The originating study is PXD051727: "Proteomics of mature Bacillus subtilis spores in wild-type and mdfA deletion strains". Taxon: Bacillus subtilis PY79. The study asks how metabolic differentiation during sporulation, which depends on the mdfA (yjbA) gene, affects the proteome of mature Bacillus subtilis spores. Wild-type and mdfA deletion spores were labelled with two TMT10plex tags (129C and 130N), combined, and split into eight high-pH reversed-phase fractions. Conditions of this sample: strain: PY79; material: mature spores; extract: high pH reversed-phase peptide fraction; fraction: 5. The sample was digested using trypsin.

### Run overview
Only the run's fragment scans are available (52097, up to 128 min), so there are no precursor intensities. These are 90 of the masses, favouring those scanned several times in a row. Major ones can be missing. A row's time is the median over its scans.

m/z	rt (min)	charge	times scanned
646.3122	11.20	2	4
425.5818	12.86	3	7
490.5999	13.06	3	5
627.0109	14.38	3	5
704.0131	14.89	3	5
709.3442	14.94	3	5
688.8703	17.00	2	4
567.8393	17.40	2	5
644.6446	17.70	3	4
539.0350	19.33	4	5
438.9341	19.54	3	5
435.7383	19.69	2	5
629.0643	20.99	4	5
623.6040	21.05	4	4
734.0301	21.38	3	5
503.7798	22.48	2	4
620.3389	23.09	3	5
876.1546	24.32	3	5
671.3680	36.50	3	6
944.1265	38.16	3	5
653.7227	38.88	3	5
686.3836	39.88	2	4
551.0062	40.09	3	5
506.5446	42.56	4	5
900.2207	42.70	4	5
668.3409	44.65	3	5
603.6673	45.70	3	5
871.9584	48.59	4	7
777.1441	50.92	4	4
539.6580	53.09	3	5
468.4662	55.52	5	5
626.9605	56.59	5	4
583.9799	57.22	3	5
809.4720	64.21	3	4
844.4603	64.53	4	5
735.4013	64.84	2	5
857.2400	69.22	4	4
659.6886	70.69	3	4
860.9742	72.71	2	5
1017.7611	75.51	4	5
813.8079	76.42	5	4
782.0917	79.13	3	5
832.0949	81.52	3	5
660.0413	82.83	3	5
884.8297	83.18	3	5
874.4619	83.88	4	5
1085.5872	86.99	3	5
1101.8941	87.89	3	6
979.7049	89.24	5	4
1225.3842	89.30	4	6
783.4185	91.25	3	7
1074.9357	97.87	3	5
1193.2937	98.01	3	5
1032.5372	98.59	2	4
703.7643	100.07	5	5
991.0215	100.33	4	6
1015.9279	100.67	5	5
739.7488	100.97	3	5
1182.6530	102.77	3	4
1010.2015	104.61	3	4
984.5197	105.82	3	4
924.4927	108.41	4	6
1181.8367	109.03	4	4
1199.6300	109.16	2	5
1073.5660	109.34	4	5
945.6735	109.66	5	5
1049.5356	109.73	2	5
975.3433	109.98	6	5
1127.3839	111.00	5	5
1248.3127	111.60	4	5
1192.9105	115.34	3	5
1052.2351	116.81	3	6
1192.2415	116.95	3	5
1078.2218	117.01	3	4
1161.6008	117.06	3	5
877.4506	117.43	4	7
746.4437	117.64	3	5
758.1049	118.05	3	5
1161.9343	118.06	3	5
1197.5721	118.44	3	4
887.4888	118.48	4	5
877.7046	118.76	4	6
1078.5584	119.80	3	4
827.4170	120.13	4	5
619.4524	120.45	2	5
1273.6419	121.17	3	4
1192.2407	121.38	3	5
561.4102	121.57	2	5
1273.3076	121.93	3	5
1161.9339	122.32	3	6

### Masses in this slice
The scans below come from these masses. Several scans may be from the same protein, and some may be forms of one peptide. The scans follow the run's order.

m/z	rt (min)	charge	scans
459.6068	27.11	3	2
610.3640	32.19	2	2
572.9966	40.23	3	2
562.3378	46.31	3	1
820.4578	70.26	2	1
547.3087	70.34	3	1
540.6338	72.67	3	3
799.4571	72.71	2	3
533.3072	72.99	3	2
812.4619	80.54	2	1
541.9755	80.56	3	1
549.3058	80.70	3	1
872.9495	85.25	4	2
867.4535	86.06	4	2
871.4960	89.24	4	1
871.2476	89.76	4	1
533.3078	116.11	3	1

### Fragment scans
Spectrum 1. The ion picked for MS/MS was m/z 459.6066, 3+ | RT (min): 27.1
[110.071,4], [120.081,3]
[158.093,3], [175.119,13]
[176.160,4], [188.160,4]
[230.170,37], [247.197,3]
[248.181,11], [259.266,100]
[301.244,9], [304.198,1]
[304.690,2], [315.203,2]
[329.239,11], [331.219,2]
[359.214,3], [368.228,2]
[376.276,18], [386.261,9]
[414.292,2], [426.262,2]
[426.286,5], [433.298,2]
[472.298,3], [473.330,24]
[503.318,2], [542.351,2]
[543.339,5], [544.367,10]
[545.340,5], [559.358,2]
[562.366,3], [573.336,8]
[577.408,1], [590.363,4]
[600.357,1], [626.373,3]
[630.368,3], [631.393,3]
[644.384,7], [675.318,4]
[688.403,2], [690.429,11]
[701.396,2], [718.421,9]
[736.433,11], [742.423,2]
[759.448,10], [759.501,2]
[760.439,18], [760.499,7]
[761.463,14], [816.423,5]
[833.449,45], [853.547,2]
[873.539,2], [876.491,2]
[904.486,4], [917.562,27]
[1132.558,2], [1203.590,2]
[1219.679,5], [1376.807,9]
Plausible peptides:
* [TMT6plex]-RGFQN[Deamidated]APK[TMT6plex] [0.99]
From: Ribonuclease R (rnr, O32231)
Peaks accounted for: 120.081 = Imm-F; 230.170 = whole tag; 376.276 = y1; 426.262 = b2-NH3; 473.330 = y2; 544.367 = y3; 562.366 = a3; 573.336 = b3-NH3; 590.363 = b3; 690.429 = a4; 701.396 = b4-NH3; 718.421 = b4; 816.423 = b5-NH3; 833.449 = b5; 876.491 = a6; 904.486 = b6; 1376.807 = parent

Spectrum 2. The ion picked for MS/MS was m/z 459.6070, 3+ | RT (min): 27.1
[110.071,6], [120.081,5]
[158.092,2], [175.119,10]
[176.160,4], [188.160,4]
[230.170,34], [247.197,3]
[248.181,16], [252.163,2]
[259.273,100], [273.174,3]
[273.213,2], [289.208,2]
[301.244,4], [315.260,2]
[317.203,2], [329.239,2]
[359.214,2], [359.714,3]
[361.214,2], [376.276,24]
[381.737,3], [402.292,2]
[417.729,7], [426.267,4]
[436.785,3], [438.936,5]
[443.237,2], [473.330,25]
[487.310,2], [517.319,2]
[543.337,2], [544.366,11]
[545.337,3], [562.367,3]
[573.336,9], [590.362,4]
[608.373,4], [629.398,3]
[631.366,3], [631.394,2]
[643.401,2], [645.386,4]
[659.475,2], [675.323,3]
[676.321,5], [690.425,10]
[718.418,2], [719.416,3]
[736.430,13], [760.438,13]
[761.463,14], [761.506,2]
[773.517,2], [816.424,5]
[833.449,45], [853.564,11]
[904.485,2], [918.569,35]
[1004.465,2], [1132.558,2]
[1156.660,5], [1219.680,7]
Same precursor as scan 1 and at about the same time. The peaks in common include that scan's b3, b4, b5, b6, y1, y2 and y3.
Plausible peptides:
* [TMT6plex]-RGFQN[Deamidated]APK[TMT6plex] [0.99]
From: Ribonuclease R (rnr, O32231)
Peaks accounted for: 120.081 = Imm-F; 230.170 = whole tag; 359.714 = b4++; 376.276 = y1; 426.267 = b2-NH3; 473.330 = y2; 544.366 = y3; 562.367 = a3; 573.336 = b3-NH3; 590.362 = b3; 690.425 = a4; 718.418 = b4; 816.424 = b5-NH3; 833.449 = b5; 904.485 = b6

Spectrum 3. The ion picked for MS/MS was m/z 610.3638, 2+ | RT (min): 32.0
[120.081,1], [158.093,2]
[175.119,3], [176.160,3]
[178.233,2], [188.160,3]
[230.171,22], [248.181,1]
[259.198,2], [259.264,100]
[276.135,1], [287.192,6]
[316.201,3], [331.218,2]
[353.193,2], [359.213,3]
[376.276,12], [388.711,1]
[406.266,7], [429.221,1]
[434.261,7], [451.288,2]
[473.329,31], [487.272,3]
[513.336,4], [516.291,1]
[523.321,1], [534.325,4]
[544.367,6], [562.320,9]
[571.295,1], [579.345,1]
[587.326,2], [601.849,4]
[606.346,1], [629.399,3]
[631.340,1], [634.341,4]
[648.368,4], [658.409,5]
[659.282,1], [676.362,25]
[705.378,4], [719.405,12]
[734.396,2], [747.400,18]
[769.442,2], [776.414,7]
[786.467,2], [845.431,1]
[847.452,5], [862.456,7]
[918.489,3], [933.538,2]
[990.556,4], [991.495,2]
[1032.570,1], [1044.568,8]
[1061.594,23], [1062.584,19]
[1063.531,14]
Compared with scan 1, the neutral mass is about 157.08 Da lighter. The peaks in common include that scan's y1, y2 and y3. Moved by the same mass: scan 1's b5 to 676.362 (b4 here), b6 to 747.400 (b5 here).
Plausible peptides:
* [TMT6plex]-GFQNAPK[TMT6plex] [0.99]
From: Ribonuclease R (rnr, O32231)
Peaks accounted for: 120.081 = Imm-F; 230.171 = whole tag; 259.198 = a1; 287.192 = b1; 376.276 = y1; 406.266 = a2; 434.261 = b2; 473.329 = y2; 534.325 = a3; 544.367 = y3; 562.320 = b3; 601.849 = parent-NH3++; 648.368 = a4; 658.409 = y4; 676.362 = b4; 719.405 = a5; 747.400 = b5; 769.442 = y5-NH3; 786.467 = y5; 933.538 = y6
Probably mixed in: [TMT6plex]-EQFAAAAAGR/2 at m/z 610.83, with 175.119 = y1; 487.272 = b2; 516.291 = y6; 587.326 = y7; 634.341 = b3; 705.378 = b4; 734.396 = y8; 776.414 = b5; 847.452 = b6; 862.456 = y9; 918.489 = b7

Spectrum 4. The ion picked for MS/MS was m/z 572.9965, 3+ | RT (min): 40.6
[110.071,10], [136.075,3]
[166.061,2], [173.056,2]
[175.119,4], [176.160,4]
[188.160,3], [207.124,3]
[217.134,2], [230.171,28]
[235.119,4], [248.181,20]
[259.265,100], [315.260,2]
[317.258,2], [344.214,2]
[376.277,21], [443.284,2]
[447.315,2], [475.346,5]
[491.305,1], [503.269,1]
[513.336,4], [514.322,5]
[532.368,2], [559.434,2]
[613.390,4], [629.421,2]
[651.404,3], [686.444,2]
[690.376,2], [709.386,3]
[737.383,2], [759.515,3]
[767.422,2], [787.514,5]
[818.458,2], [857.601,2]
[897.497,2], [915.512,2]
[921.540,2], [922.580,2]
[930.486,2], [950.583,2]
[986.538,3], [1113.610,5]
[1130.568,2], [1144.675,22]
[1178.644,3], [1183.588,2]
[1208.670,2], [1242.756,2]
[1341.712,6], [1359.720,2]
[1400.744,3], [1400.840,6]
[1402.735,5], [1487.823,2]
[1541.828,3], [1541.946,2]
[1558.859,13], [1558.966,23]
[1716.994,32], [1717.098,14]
Plausible peptides:
* [TMT6plex]-K[TMT6plex]AEYM[Dioxidation]LDK[TMT6plex] [0.40]
* anything else [0.60]
From: Ribonuclease R (rnr, O32231), if the peptide is right
Peaks accounted for: 136.075 = Imm-Y; 230.171 = whole tag; 376.277 = y1; 491.305 = y2; 559.434 = a1; 759.515 = a3; 767.422 = y4; 787.514 = b3; 922.580 = a4; 930.486 = y5; 950.583 = b4; 1113.610 = b5; 1130.568 = y7; 1341.712 = b7; 1716.994 = parent

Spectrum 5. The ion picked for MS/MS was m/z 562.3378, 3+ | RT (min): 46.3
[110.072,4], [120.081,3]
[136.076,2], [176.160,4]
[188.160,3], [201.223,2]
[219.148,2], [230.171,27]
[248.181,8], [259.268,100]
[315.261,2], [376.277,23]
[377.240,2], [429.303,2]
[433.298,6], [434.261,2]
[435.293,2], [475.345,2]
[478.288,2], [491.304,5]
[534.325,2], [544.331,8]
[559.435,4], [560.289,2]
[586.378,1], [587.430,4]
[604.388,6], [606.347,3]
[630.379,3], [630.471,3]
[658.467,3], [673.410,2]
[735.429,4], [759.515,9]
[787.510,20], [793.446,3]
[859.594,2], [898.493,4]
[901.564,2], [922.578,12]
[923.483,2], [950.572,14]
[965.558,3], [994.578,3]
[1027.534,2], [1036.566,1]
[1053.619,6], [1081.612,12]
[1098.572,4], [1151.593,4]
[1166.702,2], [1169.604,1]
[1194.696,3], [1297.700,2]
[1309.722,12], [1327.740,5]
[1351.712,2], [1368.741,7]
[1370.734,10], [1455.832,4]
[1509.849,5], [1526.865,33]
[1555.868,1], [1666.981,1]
Plausible peptides:
* [TMT6plex]-K[TMT6plex]AEYMLDK[TMT6plex] [0.99]
From: Ribonuclease R (rnr, O32231)
Peaks accounted for: 136.076 = Imm-Y; 230.171 = whole tag; 376.277 = y1; 491.304 = y2; 559.435 = a1; 586.378 = y3-H2O; 587.430 = b1; 604.388 = y3; 630.471 = a2; 658.467 = b2; 735.429 = y4; 759.515 = a3; 787.510 = b3; 898.493 = y5; 922.578 = a4; 950.572 = b4; 1027.534 = y6; 1053.619 = a5; 1081.612 = b5; 1098.572 = y7; 1166.702 = a6; 1194.696 = b6; 1309.722 = b7

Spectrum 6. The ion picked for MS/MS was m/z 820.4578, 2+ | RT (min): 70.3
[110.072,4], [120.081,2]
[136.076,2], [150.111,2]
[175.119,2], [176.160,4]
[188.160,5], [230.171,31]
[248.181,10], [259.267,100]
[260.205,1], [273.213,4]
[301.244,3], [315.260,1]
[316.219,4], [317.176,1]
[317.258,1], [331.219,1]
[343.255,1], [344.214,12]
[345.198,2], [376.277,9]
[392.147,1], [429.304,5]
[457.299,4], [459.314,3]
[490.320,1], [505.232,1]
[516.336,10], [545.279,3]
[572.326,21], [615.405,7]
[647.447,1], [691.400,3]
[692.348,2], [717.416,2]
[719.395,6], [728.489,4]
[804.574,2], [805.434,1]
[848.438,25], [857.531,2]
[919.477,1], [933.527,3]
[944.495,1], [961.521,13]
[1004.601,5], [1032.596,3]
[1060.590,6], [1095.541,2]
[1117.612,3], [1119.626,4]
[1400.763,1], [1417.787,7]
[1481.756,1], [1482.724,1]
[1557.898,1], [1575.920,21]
Plausible peptides:
* [TMT6plex]-NIDFEIVGM[Oxidation]K[TMT6plex] [0.99]
From: Ribonuclease R (rnr, O32231)
Peaks accounted for: 120.081 = Imm-F; 230.171 = whole tag; 316.219 = a1; 344.214 = b1; 376.277 = y1; 392.147 = int. DFE; 429.304 = a2; 457.299 = b2; 459.314 = y2-CH4SO; 505.232 = int. IDFE; 516.336 = y3-CH4SO; 572.326 = b3; 615.405 = y4-CH4SO; 691.400 = a4; 719.395 = b4; 728.489 = y5-CH4SO; 848.438 = b5; 857.531 = y6-CH4SO; 933.527 = a6; 944.495 = b6-NH3; 961.521 = b6; 1004.601 = y7-CH4SO; 1032.596 = a7; 1060.590 = b7; 1117.612 = b8; 1119.626 = y8-CH4SO

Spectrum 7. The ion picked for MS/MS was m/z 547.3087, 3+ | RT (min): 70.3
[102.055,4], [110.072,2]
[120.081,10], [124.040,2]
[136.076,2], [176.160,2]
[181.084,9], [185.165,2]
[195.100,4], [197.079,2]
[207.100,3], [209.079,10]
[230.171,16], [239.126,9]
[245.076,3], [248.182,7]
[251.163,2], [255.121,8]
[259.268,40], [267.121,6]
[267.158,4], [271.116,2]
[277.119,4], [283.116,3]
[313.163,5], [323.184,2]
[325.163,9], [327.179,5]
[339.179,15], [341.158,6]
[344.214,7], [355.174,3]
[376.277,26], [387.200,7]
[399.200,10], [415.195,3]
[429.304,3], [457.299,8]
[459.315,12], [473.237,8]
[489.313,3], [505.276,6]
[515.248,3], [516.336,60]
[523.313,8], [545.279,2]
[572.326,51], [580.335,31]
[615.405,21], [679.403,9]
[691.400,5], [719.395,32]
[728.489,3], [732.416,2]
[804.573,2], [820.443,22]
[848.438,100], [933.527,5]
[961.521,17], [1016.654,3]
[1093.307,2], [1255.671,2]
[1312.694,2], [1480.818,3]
Same neutral mass as scan 6, in a different charge state and at about the same time. Recurring here: scan 6's b1, b2, b3, b4, b5, b6 and y1.
Plausible peptides:
* [TMT6plex]-NIDFEIVGM[Oxidation]K[TMT6plex] [0.99]
From: Ribonuclease R (rnr, O32231)
Peaks accounted for: 102.055 = Imm-E; 120.081 = Imm-F; 230.171 = whole tag; 277.119 = int. FE; 344.214 = b1; 376.277 = y1; 429.304 = a2; 457.299 = b2; 459.315 = y2-CH4SO; 516.336 = y3-CH4SO; 523.313 = y2; 572.326 = b3; 580.335 = y3; 615.405 = y4-CH4SO; 679.403 = y4; 691.400 = a4; 719.395 = b4; 728.489 = y5-CH4SO; 820.443 = a5; 848.438 = b5; 933.527 = a6; 961.521 = b6

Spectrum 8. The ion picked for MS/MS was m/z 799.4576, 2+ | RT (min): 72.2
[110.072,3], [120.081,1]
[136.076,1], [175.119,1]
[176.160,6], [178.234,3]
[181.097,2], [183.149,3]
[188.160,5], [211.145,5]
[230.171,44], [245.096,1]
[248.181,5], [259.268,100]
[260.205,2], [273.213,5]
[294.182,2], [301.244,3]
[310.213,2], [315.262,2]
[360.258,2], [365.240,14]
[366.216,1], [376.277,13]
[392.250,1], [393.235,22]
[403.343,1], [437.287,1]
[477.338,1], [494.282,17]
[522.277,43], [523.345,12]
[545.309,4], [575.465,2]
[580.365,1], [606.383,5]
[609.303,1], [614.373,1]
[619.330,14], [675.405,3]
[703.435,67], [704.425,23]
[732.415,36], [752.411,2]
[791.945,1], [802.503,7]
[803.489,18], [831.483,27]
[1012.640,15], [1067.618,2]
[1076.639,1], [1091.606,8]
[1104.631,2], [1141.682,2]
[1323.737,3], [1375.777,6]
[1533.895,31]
Plausible peptides:
* [TMT6plex]-YEPLVPM[Oxidation]FK[TMT6plex] [0.99]
From: Ribonuclease R (rnr, O32231)
Peaks accounted for: 120.081 = Imm-F; 136.076 = Imm-Y; 230.171 = whole tag; 310.213 = int. PLV; 365.240 = a1; 376.277 = y1; 393.235 = b1; 494.282 = a2; 522.277 = b2; 523.345 = y2; 606.383 = y3-CH4SO; 619.330 = b3; 703.435 = y4-CH4SO; 732.415 = b4; 802.503 = y5-CH4SO; 803.489 = a5; 831.483 = b5; 1012.640 = y7-CH4SO; 1076.639 = y7; 1141.682 = y8-CH4SO

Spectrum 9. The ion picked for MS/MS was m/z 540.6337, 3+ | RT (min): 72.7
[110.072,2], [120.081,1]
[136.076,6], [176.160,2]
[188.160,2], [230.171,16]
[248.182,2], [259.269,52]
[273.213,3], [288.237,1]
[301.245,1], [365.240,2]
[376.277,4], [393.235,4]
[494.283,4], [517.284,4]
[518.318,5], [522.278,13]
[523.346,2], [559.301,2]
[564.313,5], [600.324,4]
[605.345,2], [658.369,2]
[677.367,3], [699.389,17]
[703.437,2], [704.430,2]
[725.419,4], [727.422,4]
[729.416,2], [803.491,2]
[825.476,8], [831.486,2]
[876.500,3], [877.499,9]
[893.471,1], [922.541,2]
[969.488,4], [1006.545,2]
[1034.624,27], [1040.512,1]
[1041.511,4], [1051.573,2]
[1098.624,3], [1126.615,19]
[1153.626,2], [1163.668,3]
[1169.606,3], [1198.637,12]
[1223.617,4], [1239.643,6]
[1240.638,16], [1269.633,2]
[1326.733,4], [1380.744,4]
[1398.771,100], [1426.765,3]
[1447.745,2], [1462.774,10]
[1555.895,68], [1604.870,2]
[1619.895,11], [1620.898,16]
Plausible peptides: unknown

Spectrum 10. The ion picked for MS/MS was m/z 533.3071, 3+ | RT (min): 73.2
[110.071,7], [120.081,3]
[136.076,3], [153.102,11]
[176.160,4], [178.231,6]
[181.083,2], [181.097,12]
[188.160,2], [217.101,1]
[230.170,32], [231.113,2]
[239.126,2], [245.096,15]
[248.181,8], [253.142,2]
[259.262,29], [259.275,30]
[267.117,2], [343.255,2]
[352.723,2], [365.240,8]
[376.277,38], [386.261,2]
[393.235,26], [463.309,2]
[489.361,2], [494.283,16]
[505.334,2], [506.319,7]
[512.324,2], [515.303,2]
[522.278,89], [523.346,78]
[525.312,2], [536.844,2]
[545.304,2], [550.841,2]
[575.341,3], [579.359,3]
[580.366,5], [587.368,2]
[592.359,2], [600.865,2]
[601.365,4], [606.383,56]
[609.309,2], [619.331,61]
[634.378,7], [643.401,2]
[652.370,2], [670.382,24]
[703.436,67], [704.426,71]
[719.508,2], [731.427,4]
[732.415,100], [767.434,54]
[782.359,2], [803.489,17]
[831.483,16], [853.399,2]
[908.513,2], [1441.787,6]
The same neutral mass as scan 8, at another charge. The peaks in common include that scan's b1, b2, b3, b4, b5, y1 and y2.
Plausible peptides:
* [TMT6plex]-YEPLVPM[Oxidation]FK[TMT6plex] [0.99]
From: Ribonuclease R (rnr, O32231)
Peaks accounted for: 120.081 = Imm-F; 136.076 = Imm-Y; 217.101 = int. PM[Oxidation]-CO; 230.170 = whole tag; 245.096 = int. PM[Oxidation]; 365.240 = a1; 376.277 = y1; 393.235 = b1; 494.283 = a2; 505.334 = y2-H2O; 506.319 = y2-NH3; 522.278 = b2; 523.346 = y2; 606.383 = y3-CH4SO; 619.331 = b3; 652.370 = y3-H2O; 670.382 = y3; 703.436 = y4-CH4SO; 732.415 = b4; 767.434 = y4; 803.489 = a5; 831.483 = b5

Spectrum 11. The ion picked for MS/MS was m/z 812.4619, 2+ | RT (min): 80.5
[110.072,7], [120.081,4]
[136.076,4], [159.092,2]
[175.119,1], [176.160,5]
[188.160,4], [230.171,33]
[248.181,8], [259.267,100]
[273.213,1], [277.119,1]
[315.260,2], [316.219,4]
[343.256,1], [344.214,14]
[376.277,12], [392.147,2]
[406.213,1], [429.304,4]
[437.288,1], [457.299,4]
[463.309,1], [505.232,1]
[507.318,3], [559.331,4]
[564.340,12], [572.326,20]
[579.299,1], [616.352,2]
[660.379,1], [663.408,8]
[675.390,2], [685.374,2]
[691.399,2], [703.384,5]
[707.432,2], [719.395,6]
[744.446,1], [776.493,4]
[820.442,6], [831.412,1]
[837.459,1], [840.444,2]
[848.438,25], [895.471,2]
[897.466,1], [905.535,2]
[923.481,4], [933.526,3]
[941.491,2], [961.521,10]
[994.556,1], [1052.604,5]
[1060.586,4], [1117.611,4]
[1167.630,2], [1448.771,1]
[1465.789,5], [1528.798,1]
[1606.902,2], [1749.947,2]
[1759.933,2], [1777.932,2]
Compared with scan 6, this peptide measures about 15.99 Da lighter. The peaks in common include scan 6's b2, b3, b4, b5, b6, b7, b8 and y1.
Plausible peptides:
* [TMT6plex]-NIDFEIVGMK[TMT6plex] [0.99]
From: Ribonuclease R (rnr, O32231)
Peaks accounted for: 120.081 = Imm-F; 230.171 = whole tag; 316.219 = a1; 344.214 = b1; 376.277 = y1; 392.147 = int. DFE; 429.304 = a2; 457.299 = b2; 505.232 = int. IDFE; 507.318 = y2; 564.340 = y3; 572.326 = b3; 663.408 = y4; 691.399 = a4; 719.395 = b4; 776.493 = y5; 820.442 = a5; 831.412 = b5-NH3; 848.438 = b5; 905.535 = y6; 933.526 = a6; 961.521 = b6; 1052.604 = y7; 1060.586 = b7; 1117.611 = b8; 1167.630 = y8

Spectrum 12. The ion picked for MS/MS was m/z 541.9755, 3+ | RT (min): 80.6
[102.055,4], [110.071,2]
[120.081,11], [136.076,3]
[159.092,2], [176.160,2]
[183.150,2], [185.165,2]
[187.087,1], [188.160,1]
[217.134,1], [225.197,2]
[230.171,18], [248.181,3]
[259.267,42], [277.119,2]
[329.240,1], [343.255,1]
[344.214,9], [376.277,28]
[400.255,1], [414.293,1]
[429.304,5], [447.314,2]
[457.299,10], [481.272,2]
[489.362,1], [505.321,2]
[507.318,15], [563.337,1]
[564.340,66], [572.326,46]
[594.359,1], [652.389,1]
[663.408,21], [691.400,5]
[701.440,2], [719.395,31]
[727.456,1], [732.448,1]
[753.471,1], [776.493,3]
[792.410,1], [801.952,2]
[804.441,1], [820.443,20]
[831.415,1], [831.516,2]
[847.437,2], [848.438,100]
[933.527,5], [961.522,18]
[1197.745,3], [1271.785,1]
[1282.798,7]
Same neutral mass as scan 11, at another charge and at about the same time. Shared peaks include scan 11's b4, b5, b6, y1, y2, y3, y4 and y5.
Plausible peptides:
* [TMT6plex]-NIDFEIVGMK[TMT6plex] [0.99]
From: Ribonuclease R (rnr, O32231)
Peaks accounted for: 102.055 = Imm-E; 120.081 = Imm-F; 230.171 = whole tag; 277.119 = int. FE; 344.214 = b1; 376.277 = y1; 429.304 = a2; 457.299 = b2; 507.318 = y2; 564.340 = y3; 572.326 = b3; 663.408 = y4; 691.400 = a4; 719.395 = b4; 776.493 = y5; 820.443 = a5; 831.415 = b5-NH3; 848.438 = b5; 933.527 = a6; 961.522 = b6

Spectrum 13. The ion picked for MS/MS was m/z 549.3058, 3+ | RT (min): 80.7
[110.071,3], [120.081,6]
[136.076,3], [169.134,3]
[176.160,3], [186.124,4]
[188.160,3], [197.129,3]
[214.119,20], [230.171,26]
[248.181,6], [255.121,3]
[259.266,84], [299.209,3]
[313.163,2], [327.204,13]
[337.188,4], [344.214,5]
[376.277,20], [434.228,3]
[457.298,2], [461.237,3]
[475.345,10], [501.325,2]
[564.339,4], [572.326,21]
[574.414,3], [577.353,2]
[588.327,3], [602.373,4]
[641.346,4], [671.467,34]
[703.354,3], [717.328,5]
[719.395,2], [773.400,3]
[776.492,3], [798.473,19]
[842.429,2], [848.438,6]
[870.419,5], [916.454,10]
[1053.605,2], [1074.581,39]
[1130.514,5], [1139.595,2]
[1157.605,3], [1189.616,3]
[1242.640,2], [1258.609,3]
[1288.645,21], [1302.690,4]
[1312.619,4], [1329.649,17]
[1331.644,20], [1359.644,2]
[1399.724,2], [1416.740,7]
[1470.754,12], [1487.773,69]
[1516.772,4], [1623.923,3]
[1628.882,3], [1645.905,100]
Against scan 11, the neutral mass is about 21.99 Da heavier. Shared peaks include that scan's b1, b2, b3, b4, y1, y3 and y5. Shifted by that mass: scan 11's b5 to 870.419, b8 to 1139.595, y7 to 1074.581, y8 to 1189.616.
Plausible peptides:
* [TMT6plex]-NIDFEIVGMK[TMT6plex] + a sodium ion in place of a proton (+21.982 Da) (site open) [0.90]
From: Ribonuclease R (rnr, O32231)
Peaks accounted for: 120.081 = Imm-F; 230.171 = whole tag; 344.214 = b1; 376.277 = y1; 457.298 = b2; 564.339 = y3; 572.326 = b3; 719.395 = b4; 776.492 = y5; 842.429 = a5; 870.419 = b5; 1074.581 = y7; 1139.595 = b8; 1189.616 = y8; 1302.690 = y9; 1645.905 = parent

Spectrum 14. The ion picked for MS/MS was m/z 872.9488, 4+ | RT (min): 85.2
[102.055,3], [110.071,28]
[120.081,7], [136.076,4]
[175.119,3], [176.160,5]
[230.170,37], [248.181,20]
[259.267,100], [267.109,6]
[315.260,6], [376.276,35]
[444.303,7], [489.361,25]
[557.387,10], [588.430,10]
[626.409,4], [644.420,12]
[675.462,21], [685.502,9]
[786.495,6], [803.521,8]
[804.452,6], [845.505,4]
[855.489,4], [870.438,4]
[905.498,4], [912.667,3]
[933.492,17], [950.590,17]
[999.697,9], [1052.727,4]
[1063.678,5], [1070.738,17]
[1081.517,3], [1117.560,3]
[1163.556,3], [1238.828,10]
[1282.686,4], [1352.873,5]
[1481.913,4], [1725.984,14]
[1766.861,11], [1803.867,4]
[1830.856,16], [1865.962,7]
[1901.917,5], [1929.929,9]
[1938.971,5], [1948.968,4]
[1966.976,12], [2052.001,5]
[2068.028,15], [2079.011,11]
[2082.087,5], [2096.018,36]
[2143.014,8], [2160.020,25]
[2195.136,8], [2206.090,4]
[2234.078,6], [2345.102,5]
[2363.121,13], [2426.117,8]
Plausible peptides: unidentified

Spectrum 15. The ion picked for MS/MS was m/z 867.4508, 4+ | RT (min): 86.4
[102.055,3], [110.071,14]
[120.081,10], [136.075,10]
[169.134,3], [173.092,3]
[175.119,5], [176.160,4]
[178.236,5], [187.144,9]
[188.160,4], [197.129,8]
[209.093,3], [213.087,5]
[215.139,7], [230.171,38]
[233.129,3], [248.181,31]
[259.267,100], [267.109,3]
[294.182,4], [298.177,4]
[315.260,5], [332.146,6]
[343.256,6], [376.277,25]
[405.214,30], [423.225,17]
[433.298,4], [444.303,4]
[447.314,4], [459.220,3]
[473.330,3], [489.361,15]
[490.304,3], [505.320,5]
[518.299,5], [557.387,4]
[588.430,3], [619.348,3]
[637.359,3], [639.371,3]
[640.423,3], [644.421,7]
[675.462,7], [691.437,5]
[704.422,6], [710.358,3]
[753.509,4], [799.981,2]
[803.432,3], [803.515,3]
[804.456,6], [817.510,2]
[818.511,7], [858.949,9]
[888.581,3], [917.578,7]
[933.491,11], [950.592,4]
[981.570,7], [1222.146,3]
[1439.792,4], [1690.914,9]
Plausible peptides:
* [TMT6plex]-LTLSC[Carbamidomethyl]EM[Oxidation]TINSQGQVTEHEIFQSVIK[TMT6plex] [0.90]
From: Ribonuclease R (rnr, O32231)
Peaks accounted for: 102.055 = Imm-E; 110.071 = Imm-H; 120.081 = Imm-F; 230.171 = whole tag; 315.260 = a1; 343.256 = b1; 376.277 = y1; 444.303 = b2; 489.361 = y2; 557.387 = b3; 588.430 = y3; 644.421 = b4; 675.462 = y4; 803.515 = y5; 804.456 = b5; 933.491 = b6; 950.592 = y6

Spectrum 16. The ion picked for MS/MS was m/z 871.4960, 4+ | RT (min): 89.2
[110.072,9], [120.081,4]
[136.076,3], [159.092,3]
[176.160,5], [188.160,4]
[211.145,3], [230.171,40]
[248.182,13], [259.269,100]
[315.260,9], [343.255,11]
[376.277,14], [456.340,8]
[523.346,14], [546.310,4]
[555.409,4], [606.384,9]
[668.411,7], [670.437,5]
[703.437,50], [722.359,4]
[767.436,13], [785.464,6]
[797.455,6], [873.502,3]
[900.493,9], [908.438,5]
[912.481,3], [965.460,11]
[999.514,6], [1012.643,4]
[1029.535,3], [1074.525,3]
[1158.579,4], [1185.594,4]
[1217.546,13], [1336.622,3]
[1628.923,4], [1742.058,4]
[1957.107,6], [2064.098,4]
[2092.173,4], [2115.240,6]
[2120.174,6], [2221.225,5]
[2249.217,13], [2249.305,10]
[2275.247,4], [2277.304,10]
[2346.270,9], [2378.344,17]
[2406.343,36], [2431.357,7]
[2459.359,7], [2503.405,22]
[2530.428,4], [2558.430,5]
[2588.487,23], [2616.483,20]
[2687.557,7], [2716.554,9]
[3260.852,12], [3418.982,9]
Plausible peptides:
* [TMT6plex]-ILVDDDEELK[TMT6plex]QK[TMT6plex]YEPLVPM[Oxidation]FK[TMT6plex] selected as M+1 [0.95]
From: Ribonuclease R (rnr, O32231)
Peaks accounted for: 120.081 = Imm-F; 136.076 = Imm-Y; 230.171 = whole tag; 315.260 = a1; 343.255 = b1; 376.277 = y1; 456.340 = b2; 523.346 = y2; 555.409 = b3; 606.384 = y3-CH4SO; 670.437 = b4; 703.437 = y4-CH4SO; 767.436 = y4; 785.464 = b5; 900.493 = b6; 1012.643 = y7-CH4SO; 1029.535 = b7; 1158.579 = b8; 1628.923 = b10; 2249.305 = a13; 2277.304 = b13; 2378.344 = a14; 2406.343 = b14; 2503.405 = b15; 2588.487 = a16; 2616.483 = b16

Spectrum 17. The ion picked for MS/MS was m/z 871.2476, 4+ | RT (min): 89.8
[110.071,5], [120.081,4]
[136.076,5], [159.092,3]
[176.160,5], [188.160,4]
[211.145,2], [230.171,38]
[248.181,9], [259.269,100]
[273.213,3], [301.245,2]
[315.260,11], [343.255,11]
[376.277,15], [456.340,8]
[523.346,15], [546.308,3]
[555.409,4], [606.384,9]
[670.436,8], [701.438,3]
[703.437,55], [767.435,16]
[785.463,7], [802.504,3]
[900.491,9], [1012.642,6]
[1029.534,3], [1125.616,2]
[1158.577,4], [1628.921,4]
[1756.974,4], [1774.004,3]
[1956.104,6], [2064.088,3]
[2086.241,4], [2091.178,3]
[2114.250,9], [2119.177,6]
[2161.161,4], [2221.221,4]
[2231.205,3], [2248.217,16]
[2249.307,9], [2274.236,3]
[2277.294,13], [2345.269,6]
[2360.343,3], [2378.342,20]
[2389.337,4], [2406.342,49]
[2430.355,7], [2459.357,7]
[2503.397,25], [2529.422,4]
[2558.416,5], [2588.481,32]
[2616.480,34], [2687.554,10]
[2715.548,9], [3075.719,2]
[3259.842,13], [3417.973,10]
Compared with scan 8, this peptide measures about 1884.06 Da heavier. Shared peaks include scan 8's y1 and y2. Moved by the same mass: scan 8's b1 to 2277.294 (b13 here), b2 to 2406.342 (b14 here), b3 to 2503.397 (b15 here), b4 to 2616.480 (b16 here), b5 to 2715.548 (b17 here).
Plausible peptides:
* [TMT6plex]-ILVDDDEELK[TMT6plex]QK[TMT6plex]YEPLVPM[Oxidation]FK[TMT6plex] [0.99]
From: Ribonuclease R (rnr, O32231)
Peaks accounted for: 120.081 = Imm-F; 136.076 = Imm-Y; 230.171 = whole tag; 315.260 = a1; 343.255 = b1; 376.277 = y1; 456.340 = b2; 523.346 = y2; 555.409 = b3; 606.384 = y3-CH4SO; 670.436 = b4; 703.437 = y4-CH4SO; 767.435 = y4; 785.463 = b5; 802.504 = y5-CH4SO; 900.491 = b6; 1012.642 = y7-CH4SO; 1029.534 = b7; 1158.577 = b8; 1628.921 = b10; 1756.974 = b11; 2086.241 = a12; 2114.250 = b12; 2249.307 = a13; 2277.294 = b13; 2378.342 = a14; 2389.337 = b14-NH3; 2406.342 = b14; 2503.397 = b15; 2588.481 = a16; 2616.480 = b16; 2687.554 = a17; 2715.548 = b17; 3075.719 = y20-CH4SO

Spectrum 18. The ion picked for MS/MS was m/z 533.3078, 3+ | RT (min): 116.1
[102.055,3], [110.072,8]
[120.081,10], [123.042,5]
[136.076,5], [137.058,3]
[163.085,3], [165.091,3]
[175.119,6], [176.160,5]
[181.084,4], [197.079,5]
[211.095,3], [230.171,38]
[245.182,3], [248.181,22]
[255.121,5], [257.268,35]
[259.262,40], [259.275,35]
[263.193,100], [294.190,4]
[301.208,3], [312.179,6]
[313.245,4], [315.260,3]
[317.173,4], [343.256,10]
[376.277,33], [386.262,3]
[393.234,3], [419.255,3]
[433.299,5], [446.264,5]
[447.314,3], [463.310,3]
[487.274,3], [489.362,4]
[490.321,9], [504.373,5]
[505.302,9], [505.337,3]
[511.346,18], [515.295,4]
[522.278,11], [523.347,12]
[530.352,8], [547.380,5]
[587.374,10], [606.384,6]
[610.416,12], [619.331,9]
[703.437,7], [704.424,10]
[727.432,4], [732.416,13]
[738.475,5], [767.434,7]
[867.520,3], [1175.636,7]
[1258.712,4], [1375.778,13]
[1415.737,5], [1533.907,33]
The same neutral mass as scan 8, in a different charge state, but 44 min later. Recurring here: that scan's b1, b2, b3, b4, y1 and y2.
Plausible peptides:
* [TMT6plex]-YEPLVPM[Oxidation]FK[TMT6plex] [0.99]
From: Ribonuclease R (rnr, O32231)
Peaks accounted for: 102.055 = Imm-E; 120.081 = Imm-F; 136.076 = Imm-Y; 230.171 = whole tag; 376.277 = y1; 393.234 = b1; 505.337 = y2-H2O; 522.278 = b2; 523.347 = y2; 606.384 = y3-CH4SO; 619.331 = b3; 703.437 = y4-CH4SO; 704.424 = a4; 732.416 = b4; 767.434 = y4

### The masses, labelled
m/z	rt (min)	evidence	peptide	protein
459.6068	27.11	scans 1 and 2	[TMT6plex]-RGFQN[Deamidated]APK[TMT6plex]	rnr
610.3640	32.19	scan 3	[TMT6plex]-GFQNAPK[TMT6plex]	rnr
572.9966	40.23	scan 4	[TMT6plex]-K[TMT6plex]AEYM[Dioxidation]LDK[TMT6plex] (only a guess)	rnr, if the peptide is right
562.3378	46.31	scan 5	[TMT6plex]-K[TMT6plex]AEYMLDK[TMT6plex]	rnr
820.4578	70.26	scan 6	[TMT6plex]-NIDFEIVGM[Oxidation]K[TMT6plex]	rnr
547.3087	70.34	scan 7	[TMT6plex]-NIDFEIVGM[Oxidation]K[TMT6plex]	rnr
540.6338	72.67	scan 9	not assigned	-
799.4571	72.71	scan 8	[TMT6plex]-YEPLVPM[Oxidation]FK[TMT6plex]	rnr
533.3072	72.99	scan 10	[TMT6plex]-YEPLVPM[Oxidation]FK[TMT6plex]	rnr
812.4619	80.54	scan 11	[TMT6plex]-NIDFEIVGMK[TMT6plex]	rnr
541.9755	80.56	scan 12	[TMT6plex]-NIDFEIVGMK[TMT6plex]	rnr
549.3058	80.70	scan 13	[TMT6plex]-NIDFEIVGMK[TMT6plex], carrying a sodium ion in place of a proton (+21.982 Da) at an undetermined site	rnr
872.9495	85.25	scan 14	not assigned	-
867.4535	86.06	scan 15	[TMT6plex]-LTLSC[Carbamidomethyl]EM[Oxidation]TINSQGQVTEHEIFQSVIK[TMT6plex]	rnr
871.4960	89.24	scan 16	[TMT6plex]-ILVDDDEELK[TMT6plex]QK[TMT6plex]YEPLVPM[Oxidation]FK[TMT6plex] selected as M+1	rnr
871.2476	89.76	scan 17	[TMT6plex]-ILVDDDEELK[TMT6plex]QK[TMT6plex]YEPLVPM[Oxidation]FK[TMT6plex]	rnr
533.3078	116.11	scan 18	[TMT6plex]-YEPLVPM[Oxidation]FK[TMT6plex]	rnr

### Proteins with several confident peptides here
- Scans 1, 2, 3, 5, 6, 7, 8, 10, 11, 12, 13, 15, 16, 17 and 18: 7 peptides of Ribonuclease R (rnr, O32231). These scans cover residues 339-364, 377-397, 619-626, 702-711 and 765-772 of its 779 residues. Scan 4 may belong here too.